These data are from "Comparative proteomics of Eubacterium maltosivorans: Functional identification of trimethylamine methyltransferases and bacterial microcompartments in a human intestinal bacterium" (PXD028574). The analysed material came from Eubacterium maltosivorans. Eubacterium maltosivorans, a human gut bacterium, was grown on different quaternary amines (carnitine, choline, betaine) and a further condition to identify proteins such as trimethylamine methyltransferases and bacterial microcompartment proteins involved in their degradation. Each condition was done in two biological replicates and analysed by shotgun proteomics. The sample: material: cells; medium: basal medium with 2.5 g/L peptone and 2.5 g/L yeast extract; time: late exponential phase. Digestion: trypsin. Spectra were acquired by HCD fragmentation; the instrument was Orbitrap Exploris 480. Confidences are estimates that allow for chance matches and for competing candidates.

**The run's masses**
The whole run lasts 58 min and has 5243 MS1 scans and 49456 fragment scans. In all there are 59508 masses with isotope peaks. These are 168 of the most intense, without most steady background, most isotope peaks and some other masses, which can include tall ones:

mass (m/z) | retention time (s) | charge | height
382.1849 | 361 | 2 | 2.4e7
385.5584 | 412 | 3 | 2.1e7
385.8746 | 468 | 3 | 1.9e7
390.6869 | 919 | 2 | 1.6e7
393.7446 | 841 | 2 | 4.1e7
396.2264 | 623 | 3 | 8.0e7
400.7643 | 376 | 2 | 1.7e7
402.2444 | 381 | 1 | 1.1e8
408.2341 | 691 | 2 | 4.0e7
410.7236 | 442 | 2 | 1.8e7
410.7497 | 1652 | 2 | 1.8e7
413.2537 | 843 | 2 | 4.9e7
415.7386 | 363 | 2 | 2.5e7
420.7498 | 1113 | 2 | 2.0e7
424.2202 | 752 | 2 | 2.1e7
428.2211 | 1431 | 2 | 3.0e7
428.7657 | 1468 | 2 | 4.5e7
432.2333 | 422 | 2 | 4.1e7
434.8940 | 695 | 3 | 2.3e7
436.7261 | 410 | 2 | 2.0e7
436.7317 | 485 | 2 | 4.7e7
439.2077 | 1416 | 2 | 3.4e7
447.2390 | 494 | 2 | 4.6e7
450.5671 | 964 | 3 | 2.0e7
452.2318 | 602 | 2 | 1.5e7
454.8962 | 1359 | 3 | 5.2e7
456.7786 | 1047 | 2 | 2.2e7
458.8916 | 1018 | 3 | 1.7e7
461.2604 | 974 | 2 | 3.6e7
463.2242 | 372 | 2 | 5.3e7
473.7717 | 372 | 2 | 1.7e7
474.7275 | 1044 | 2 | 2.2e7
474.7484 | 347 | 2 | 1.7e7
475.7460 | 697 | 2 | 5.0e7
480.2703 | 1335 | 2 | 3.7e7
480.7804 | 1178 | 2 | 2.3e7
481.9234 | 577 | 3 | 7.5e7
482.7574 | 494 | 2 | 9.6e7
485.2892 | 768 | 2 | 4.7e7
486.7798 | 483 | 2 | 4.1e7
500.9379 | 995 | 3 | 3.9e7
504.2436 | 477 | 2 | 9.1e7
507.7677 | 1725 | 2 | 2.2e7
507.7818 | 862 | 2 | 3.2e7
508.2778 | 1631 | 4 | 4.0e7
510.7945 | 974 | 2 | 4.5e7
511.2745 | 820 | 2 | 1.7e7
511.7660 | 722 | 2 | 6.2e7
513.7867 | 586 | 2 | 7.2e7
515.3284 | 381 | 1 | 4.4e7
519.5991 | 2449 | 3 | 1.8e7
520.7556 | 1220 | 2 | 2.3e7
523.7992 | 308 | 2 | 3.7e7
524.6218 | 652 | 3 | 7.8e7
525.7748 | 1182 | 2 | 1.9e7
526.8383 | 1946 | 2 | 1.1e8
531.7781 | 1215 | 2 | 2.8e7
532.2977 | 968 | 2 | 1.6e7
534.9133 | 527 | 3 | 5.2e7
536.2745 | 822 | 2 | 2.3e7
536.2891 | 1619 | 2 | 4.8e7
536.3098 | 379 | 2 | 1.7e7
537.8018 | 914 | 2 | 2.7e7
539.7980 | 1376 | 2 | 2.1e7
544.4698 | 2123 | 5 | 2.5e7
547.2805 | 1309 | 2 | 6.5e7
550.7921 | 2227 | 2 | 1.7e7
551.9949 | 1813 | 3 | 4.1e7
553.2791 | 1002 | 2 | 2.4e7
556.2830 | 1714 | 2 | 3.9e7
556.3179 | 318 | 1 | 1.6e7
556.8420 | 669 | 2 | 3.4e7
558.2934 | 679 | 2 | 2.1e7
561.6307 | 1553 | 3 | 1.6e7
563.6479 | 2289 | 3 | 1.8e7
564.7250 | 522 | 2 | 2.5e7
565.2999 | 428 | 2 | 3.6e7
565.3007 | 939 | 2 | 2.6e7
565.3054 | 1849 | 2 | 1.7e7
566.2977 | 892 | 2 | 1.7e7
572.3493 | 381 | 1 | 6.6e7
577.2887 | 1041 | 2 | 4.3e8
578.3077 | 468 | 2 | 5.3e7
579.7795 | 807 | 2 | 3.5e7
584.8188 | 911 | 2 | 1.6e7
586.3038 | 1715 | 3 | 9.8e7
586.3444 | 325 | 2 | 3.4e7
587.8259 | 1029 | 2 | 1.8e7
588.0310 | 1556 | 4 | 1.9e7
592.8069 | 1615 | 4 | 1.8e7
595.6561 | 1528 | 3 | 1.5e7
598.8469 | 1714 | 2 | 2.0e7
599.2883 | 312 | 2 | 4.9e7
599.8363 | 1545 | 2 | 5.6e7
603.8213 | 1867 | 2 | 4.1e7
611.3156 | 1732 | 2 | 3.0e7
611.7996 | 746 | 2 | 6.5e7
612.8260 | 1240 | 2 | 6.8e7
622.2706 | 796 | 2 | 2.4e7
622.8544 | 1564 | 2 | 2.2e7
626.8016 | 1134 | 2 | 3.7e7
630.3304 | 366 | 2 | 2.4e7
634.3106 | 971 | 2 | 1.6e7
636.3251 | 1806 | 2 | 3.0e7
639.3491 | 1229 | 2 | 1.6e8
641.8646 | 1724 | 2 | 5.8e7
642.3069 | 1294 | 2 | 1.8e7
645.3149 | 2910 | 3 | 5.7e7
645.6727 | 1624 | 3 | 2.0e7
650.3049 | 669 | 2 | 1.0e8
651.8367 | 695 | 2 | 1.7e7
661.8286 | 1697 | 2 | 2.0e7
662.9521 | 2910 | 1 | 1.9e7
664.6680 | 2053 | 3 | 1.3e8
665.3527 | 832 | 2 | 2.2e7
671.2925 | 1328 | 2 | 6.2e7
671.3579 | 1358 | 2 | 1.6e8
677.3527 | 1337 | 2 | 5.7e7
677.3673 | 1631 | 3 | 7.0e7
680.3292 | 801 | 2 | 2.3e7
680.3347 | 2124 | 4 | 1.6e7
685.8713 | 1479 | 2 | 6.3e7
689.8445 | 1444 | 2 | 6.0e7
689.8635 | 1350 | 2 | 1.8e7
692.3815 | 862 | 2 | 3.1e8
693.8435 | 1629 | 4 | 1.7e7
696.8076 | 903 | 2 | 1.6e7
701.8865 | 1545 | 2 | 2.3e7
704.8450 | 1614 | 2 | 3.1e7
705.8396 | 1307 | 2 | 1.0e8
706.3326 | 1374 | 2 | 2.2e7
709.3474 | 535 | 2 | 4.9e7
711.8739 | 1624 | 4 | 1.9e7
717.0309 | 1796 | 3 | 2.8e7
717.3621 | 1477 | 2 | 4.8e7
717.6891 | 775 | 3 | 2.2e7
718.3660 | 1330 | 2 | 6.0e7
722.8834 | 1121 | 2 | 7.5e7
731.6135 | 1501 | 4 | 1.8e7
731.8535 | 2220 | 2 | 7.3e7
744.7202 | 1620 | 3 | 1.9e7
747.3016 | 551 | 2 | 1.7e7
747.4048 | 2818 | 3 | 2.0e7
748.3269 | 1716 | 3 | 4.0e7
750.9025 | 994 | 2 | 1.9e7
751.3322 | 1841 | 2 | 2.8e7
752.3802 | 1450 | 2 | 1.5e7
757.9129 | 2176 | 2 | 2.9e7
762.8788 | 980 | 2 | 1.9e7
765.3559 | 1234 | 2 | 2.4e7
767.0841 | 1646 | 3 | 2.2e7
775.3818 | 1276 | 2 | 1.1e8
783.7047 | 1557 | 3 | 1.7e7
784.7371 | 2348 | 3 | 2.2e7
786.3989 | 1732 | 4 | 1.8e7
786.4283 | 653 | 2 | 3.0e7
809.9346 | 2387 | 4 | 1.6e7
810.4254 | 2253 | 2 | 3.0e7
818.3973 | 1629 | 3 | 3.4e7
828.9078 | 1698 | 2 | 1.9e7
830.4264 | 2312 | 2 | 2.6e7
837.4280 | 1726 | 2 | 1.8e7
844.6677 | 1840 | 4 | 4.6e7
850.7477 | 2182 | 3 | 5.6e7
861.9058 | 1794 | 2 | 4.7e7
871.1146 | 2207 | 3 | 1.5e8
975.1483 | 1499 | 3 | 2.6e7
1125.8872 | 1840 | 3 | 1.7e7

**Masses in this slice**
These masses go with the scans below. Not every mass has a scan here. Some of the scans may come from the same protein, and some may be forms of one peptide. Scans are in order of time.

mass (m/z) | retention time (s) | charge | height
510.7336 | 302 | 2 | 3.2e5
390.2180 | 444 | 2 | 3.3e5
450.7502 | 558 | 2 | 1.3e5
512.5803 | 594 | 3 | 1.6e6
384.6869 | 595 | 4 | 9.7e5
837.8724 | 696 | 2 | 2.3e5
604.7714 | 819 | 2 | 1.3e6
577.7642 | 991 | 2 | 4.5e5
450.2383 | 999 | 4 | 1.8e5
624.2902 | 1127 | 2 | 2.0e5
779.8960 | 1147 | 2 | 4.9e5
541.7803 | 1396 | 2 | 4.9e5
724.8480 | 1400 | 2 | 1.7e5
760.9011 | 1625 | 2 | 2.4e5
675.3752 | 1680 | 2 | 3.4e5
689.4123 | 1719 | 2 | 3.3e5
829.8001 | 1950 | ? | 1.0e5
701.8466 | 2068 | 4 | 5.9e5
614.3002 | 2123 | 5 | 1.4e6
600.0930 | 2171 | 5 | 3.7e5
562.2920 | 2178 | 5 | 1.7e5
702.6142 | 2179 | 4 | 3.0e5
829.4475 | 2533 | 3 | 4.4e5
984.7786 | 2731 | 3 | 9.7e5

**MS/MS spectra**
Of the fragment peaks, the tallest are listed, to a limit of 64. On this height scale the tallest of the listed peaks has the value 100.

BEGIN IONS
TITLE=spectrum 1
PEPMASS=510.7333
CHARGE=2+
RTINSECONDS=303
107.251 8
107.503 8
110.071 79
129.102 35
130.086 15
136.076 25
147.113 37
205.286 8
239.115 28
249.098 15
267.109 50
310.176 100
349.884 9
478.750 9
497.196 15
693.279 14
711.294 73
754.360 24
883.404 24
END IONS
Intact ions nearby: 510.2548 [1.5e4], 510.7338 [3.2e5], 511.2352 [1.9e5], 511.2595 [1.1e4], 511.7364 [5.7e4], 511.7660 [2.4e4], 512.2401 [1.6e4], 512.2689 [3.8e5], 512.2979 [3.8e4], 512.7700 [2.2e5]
Peptide matches: {"HETEVDYK": "confident, 99%"}
Marked peaks:
y2	310.176
Imm-H	110.071
b6	711.294
b2	267.109
y1	147.113
y1-18	129.102
a2	239.115
Imm-Y	136.076
y7	883.404
y6	754.360
b4	497.196
b2-18	249.098
y1-17	130.086
b6-18	693.279

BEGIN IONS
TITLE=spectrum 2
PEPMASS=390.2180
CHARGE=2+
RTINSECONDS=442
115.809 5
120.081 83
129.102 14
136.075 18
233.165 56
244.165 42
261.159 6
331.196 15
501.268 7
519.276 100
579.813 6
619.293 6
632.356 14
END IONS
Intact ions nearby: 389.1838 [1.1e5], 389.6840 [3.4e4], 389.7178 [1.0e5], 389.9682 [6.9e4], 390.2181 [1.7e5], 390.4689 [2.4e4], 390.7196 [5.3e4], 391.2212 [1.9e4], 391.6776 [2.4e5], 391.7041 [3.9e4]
Peptide matches: {"FISTSPK": "confident, 99%"}
Marked peaks:
y5	519.276
Imm-F	120.081
a2	233.165
y2	244.165
y3	331.196
y6	632.356
y1-18	129.102
y5-18	501.268
b2	261.159

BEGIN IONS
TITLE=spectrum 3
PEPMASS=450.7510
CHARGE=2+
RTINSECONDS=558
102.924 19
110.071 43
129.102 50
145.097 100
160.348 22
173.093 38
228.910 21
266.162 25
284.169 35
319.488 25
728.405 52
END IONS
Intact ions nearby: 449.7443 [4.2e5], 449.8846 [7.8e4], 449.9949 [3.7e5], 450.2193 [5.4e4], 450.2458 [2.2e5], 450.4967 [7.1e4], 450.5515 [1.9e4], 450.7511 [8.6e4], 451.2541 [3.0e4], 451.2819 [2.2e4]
Peptide matches: {"TASMLLHK": "fairly confident, 90%"}
Marked peaks:
a2	145.097
y6	728.405
y1-18	129.102
Imm-H	110.071
b2	173.093
y2	284.169
y2-18	266.162

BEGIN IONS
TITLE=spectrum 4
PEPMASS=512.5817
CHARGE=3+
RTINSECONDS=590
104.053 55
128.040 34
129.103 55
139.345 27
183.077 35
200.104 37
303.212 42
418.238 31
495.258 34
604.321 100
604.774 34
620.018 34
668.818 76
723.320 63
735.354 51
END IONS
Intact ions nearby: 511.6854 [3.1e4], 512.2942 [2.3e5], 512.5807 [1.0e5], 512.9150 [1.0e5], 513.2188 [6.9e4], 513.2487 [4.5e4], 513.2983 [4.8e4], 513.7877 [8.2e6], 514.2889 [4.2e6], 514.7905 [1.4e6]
Peptide matches: {"AQKDGAETMWDRK": "confident, 99%"}
Marked peaks:
y4	604.321
y11^2+	668.818
y1-18	129.103
Imm-M	104.053
y5	735.354
y2	303.212
b2	200.104
b2-17	183.077
y10^2+	604.774
y3	418.238

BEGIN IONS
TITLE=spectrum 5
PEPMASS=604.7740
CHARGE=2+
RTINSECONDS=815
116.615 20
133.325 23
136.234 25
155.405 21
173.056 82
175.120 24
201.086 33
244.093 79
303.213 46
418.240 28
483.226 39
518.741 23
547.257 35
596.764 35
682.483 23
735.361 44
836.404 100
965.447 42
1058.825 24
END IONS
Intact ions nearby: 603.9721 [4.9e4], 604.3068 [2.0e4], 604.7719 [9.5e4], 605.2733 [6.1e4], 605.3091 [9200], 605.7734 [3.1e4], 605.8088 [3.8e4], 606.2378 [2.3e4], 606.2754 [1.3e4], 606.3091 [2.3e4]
Relative to scan 4, the neutral mass is about 327.19 Da lighter. Shared peaks include scan 4's y2, y3 and y5.
Peptide matches: {"DGAETMWDRK": "confident, 99%"}
Marked peaks:
y6	836.404
b2	173.056
b3	244.093
y2	303.213
y5	735.361
y7	965.447
y7^2+	483.226
y9^2+	547.257
int AE	201.086
y3	418.240
y8^2+	518.741

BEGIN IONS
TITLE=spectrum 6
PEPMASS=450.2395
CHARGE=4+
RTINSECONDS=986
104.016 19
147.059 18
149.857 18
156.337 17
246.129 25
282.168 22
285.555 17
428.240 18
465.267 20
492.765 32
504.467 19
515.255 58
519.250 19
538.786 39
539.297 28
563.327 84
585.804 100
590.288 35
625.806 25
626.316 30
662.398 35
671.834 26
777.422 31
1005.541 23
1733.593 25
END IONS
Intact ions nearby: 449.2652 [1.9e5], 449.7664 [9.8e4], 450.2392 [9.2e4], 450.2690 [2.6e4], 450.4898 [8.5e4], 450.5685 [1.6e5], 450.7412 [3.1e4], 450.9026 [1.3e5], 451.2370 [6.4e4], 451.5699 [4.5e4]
Peptide matches: {"TRQEIWERENIAPR": "fairly confident, 90%"}
Marked peaks:
y9^2+	585.804
b4	515.255
y8^2+	492.765
b10^2+	671.834
y7^2+	428.240

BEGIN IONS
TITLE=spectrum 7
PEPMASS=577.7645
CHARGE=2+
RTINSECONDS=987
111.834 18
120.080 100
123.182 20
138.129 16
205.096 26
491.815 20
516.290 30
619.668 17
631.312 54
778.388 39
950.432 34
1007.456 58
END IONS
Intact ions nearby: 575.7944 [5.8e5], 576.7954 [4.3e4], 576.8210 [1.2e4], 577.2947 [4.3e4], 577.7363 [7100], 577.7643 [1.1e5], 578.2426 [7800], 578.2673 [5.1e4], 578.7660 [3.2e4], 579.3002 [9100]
Peptide matches: {"FGGDFDQNVR": "confident, 99%"}
Marked peaks:
Imm-F	120.080
y9	1007.456
y5	631.312
y6	778.388
y8	950.432
y4	516.290
b2	205.096

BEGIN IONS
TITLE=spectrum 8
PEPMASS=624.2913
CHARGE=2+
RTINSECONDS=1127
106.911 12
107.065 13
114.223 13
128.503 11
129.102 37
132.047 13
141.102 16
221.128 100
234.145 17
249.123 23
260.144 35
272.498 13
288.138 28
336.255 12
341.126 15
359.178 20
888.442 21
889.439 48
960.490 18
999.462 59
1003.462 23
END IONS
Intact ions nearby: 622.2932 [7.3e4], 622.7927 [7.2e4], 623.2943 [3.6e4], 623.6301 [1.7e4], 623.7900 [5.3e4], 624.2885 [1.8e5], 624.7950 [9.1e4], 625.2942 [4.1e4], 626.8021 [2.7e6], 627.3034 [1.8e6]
Peptide matches: {"TFDDAYTSISK": "tentative, 60%"}
Marked peaks:
a2	221.128
y9	999.462
y1-18	129.102
b2	249.123
y2	234.145

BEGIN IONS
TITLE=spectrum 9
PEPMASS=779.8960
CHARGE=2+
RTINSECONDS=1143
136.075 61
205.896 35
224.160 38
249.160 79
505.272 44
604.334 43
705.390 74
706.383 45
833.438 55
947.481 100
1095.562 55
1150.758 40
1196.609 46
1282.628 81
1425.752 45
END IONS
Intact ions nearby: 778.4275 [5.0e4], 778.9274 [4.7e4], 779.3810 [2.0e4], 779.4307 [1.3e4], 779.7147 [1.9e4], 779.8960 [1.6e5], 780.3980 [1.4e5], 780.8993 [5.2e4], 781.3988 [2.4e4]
Peptide matches: {"IYSTFNQTVTATGR": "fairly confident, 90%"}
Marked peaks:
y9	947.481
y12	1282.628
a2	249.160
y7	705.390
Imm-Y	136.075
y8	833.438
y5	505.272
y6	604.334

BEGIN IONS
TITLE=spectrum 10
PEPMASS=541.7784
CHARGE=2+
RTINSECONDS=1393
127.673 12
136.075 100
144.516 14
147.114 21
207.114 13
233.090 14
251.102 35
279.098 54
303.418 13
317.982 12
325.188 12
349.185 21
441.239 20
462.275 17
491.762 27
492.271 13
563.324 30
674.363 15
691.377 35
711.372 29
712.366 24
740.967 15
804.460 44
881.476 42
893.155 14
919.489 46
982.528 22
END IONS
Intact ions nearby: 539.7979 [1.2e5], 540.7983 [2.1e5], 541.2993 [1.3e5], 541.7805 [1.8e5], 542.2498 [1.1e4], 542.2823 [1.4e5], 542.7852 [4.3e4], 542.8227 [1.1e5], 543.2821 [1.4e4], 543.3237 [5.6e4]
Peptide matches: {"YDLQTIAMK": "confident, 99%"}
Marked peaks:
Imm-Y	136.075
b2	279.098
y8	919.489
y7	804.460
a2	251.102
y6	691.377
y5	563.324
y1	147.114
y3	349.185
y4	462.275
y6-17	674.363

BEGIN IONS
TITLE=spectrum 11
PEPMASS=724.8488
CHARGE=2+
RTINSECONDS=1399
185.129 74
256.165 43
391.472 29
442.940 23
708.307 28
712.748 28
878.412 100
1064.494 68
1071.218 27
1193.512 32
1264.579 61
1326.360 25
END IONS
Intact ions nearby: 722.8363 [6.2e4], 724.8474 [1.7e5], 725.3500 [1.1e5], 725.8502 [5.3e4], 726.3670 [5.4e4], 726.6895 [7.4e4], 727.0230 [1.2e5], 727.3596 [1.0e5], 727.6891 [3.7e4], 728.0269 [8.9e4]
Peptide matches: {"IAAEWGLEDTDTK": "fairly confident, 90%"}
Marked peaks:
y8	878.412
b2	185.129
y9	1064.494
y11	1264.579
b3	256.165
y6	708.307

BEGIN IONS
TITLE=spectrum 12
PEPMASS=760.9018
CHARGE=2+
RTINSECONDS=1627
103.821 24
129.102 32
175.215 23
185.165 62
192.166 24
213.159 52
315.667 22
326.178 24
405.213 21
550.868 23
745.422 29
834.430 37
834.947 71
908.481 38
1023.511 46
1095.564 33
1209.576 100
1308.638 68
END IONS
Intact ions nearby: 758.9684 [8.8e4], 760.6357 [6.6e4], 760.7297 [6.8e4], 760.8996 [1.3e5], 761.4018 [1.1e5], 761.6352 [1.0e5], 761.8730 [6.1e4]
Peptide matches: {"VLVDADYSQIELR": "fairly confident, 90%"}
Marked peaks:
y10	1209.576
y11	1308.638
a2	185.165
b2	213.159
y8	1023.511
y7	908.481
y6	745.422

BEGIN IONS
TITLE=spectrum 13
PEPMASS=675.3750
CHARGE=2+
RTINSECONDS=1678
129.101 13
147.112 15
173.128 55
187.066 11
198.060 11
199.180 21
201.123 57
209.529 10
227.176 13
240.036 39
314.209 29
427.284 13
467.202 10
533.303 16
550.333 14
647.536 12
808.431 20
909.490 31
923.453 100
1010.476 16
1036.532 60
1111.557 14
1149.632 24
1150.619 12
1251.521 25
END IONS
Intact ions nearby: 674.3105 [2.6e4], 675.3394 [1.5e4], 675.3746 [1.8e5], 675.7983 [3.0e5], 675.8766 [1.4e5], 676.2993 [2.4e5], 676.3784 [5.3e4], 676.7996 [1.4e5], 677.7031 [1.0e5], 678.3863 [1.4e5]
Peptide matches: {"SILIDGNSLVYR": "fairly confident, 90%"}
Marked peaks:
y8	923.453
y9	1036.532
b2	201.123
a2	173.128
b3	314.209
y10	1149.632
int IL-28	199.180
y7	808.431
y4-17	533.303
y4	550.333
int IL	227.176
b4	427.284

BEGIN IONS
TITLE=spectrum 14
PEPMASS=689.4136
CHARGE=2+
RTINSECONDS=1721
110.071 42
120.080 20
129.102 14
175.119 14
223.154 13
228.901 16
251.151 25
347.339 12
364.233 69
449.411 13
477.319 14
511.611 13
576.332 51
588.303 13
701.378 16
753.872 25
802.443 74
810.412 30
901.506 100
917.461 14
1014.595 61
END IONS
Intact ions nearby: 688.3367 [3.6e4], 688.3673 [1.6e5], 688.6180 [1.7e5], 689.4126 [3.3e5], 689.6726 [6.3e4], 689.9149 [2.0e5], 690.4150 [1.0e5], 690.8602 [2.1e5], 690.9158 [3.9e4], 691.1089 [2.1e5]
Peptide matches: {"ILHLVTLVANER": "confident, 99%"}
Marked peaks:
y8	901.506
y7	802.443
b3	364.233
y9	1014.595
y10^2+	576.332
Imm-H	110.071
int LH	251.151
y1	175.119
b4	477.319
y5	588.303
int LH-28	223.154

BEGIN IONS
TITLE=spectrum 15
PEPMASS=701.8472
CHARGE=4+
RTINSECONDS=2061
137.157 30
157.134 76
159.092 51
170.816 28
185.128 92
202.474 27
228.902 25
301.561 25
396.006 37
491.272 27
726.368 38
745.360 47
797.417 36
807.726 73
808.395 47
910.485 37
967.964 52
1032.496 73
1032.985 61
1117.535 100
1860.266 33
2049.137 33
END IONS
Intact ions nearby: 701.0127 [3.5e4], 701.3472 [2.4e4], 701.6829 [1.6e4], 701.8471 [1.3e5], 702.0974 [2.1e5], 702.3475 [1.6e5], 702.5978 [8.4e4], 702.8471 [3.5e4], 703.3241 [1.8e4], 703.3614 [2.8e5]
Peptide matches: {"IAAEWGLEDTDTKETYALAHELAEK": "fairly confident, 90%"}
Marked peaks:
y20^2+	1117.535
b2	185.128
a2	157.134
y18^2+	1032.496
y17^2+	967.964
Imm-W	159.092
y20^3+	745.360
y6	726.368
y8	910.485
y7	797.417
y9^2+	491.272

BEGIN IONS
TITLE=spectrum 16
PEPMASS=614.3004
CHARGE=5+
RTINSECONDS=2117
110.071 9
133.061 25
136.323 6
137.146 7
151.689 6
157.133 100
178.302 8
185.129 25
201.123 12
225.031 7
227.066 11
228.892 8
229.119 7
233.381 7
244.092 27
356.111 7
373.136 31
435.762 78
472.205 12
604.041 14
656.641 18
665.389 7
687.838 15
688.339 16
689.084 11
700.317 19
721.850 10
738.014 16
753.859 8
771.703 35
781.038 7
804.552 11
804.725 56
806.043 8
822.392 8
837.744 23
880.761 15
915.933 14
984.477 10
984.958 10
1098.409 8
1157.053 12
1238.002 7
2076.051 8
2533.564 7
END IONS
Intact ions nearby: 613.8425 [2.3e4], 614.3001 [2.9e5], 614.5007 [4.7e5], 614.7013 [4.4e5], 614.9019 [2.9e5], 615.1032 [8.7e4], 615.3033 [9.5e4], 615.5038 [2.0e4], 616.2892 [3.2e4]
Peptide matches: {"AIDQEVVTLMHSTHMGC[Propionamide]ASDPESILRR": "doubtful, 35%"}
Marked peaks:
a2	157.133
y7^2+	435.762
y21^3+	804.725
y20^3+	771.703
int DQE	373.136
int DQ	244.092
b2	185.129
y22^3+	837.744
y18^3+	700.317
y17^3+	656.641
y12^2+ isotope	688.339
y19^3+	738.014
y23^3+	880.761
y12^2+	687.838
y16^2+	915.933
int DQEV	472.205
y20^2+	1157.053
int VT	201.123
y17^2+	984.477
Imm-H	110.071
int ID	229.119

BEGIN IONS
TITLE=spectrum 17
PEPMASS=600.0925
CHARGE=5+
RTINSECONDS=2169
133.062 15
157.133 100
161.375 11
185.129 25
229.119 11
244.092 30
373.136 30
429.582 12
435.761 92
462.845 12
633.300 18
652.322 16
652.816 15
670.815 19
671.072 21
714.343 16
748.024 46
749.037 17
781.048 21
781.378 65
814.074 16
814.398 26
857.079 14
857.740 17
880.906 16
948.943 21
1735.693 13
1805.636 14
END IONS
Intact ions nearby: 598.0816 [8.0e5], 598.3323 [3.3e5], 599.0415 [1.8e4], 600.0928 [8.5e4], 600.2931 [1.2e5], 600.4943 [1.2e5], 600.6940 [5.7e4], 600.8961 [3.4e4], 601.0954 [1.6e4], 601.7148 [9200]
Peptide matches: {"AIDQEVVTLMHSTHMGCASDPESILRR": "fairly confident, 90%"}
Marked peaks:
a2	157.133
y7^2+	435.761
y20^3+	748.024
int DQE	373.136
int DQ	244.092
b2	185.129
y17^2+	948.943
y21^3+	781.048
y19^3+	714.343
y12^2+	652.322
y22^3+	814.074
y23^3+	857.079
int ID	229.119

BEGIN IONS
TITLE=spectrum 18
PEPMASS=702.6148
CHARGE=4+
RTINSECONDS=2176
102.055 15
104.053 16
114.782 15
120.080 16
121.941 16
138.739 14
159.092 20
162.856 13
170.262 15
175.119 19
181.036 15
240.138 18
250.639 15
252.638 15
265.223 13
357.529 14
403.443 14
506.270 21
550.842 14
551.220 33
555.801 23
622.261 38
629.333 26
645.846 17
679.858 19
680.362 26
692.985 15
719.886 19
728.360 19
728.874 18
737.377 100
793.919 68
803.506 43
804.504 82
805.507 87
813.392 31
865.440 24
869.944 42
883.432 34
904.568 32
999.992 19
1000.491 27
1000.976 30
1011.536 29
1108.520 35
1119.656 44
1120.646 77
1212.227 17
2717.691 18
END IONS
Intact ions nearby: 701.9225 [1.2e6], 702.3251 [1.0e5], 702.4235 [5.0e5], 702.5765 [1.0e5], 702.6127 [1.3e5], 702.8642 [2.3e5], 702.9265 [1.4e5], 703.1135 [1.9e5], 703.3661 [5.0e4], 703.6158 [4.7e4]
Peptide matches: {"VLAHLSEDENLIDTFVKNQDIHTR": "fairly confident, 90%"}
Marked peaks:
y12^2+	737.377
y13^2+	793.919
b10	1108.520
y7	883.432
y8	1011.536
y10^2+	629.333
b18^3+	680.362
b8	865.440
y9^2+	555.801
y8^2+	506.270
y11^2+	679.858
y12-18^2+	728.360
y1	175.119
y12-17^2+	728.874
Imm-F	120.080
Imm-E	102.055

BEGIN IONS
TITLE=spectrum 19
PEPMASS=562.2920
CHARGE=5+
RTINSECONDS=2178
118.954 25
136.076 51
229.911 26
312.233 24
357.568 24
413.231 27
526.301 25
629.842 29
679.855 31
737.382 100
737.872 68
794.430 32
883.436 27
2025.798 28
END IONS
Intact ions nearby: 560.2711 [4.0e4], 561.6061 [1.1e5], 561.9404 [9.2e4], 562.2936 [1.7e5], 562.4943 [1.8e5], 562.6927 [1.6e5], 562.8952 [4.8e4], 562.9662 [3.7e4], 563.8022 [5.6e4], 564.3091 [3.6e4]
The same neutral mass as scan 18, in a different charge state and at about the same time. The peaks in common include that scan's y7, y11^2+ and y12^2+.
Peptide matches: {"VLAHLSEDENLIDTFVKNQDIHTR": "tentative, 60%"}
Marked peaks:
y12^2+	737.382
y11^2+	679.855
y3	413.231
y7	883.436
y4	526.301

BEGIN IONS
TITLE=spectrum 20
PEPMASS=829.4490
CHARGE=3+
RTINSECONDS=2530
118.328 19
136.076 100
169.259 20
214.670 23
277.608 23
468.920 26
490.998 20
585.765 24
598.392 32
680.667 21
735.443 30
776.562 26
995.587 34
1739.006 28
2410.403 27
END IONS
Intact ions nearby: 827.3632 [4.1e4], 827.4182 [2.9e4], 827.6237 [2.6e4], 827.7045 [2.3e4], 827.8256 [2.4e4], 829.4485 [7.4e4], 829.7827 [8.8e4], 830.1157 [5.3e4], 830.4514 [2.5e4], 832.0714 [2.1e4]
Peptide matches: {"TGYSTNAEVLDQLVLFHPIIQK": "tentative, 60%"}
Marked peaks:
Imm-Y	136.076
y8	995.587
y5	598.392
y6	735.443

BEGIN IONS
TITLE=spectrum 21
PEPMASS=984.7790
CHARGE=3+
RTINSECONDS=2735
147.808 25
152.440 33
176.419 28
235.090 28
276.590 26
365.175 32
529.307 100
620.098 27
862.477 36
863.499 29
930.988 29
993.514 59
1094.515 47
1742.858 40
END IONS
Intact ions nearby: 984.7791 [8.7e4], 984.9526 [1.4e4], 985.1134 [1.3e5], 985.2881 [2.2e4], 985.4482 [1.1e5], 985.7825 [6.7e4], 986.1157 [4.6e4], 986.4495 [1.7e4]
Peptide matches: {"TSMSDGWGGSMIGTEFSDIMYGIPKER": "tentative, 60%"}
Marked peaks:
y4	529.307
y8	993.514
y20^2+	1094.515
y15	1742.858
y7	862.477

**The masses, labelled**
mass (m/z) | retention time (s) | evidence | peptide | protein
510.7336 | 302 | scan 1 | HETEVDYK | rpsR
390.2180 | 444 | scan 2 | FISTSPK | cooS
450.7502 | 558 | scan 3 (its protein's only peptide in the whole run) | TASMLLHK | Peptidase S58 family protein (A0A2A5T8F0) (rests on one peptide)
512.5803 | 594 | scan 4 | AQKDGAETMWDRK | cooS
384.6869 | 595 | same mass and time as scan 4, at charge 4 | AQKDGAETMWDRK | cooS
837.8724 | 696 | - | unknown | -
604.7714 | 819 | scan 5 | DGAETMWDRK | cooS
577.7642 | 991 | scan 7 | FGGDFDQNVR | Phytoene desaturase (A0A4P9C799)
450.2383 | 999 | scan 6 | TRQEIWERENIAPR | cooS
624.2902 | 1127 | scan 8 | TFDDAYTSISK (uncertain) | Phytoene desaturase (A0A4P9C799), if the peptide is right
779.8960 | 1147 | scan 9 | IYSTFNQTVTATGR | polA
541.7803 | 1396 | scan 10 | YDLQTIAMK | polA
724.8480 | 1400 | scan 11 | IAAEWGLEDTDTK | cooS
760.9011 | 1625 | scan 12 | VLVDADYSQIELR | polA
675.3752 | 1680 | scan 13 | SILIDGNSLVYR | polA
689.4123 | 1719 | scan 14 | ILHLVTLVANER | cooS
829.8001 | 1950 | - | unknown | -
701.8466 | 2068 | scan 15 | IAAEWGLEDTDTKETYALAHELAEK | cooS
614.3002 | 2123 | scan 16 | AIDQEVVTLMHSTHMGC[Propionamide]ASDPESILRR (only a guess) | cooS, if the peptide is right
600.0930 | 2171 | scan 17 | AIDQEVVTLMHSTHMGCASDPESILRR | cooS
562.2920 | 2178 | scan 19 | VLAHLSEDENLIDTFVKNQDIHTR (uncertain) | polA, if the peptide is right
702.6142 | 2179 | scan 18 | VLAHLSEDENLIDTFVKNQDIHTR | polA
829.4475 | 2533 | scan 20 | TGYSTNAEVLDQLVLFHPIIQK (uncertain) | polA, if the peptide is right
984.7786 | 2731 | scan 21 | TSMSDGWGGSMIGTEFSDIMYGIPKER (uncertain) | cooS, if the peptide is right

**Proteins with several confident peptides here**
- Scans 2, 4, 5, 6, 11, 14, 15 and 17: 8 peptides of Carbon monoxide dehydrogenase (cooS, A0A4P9CC47). These scans cover residues 19-31, 124-148, 169-209, 350-356 and 529-540 of its 631 residues. Scans 16 and 21 may belong here too.
- Scans 9, 10, 12, 13 and 18: 5 peptides of DNA polymerase I (polA, A0A4P9CBY3). These scans cover residues 5-16, 413-421, 611-624 and 657-693 of its 885 residues. Scans 19 and 20 may belong here too.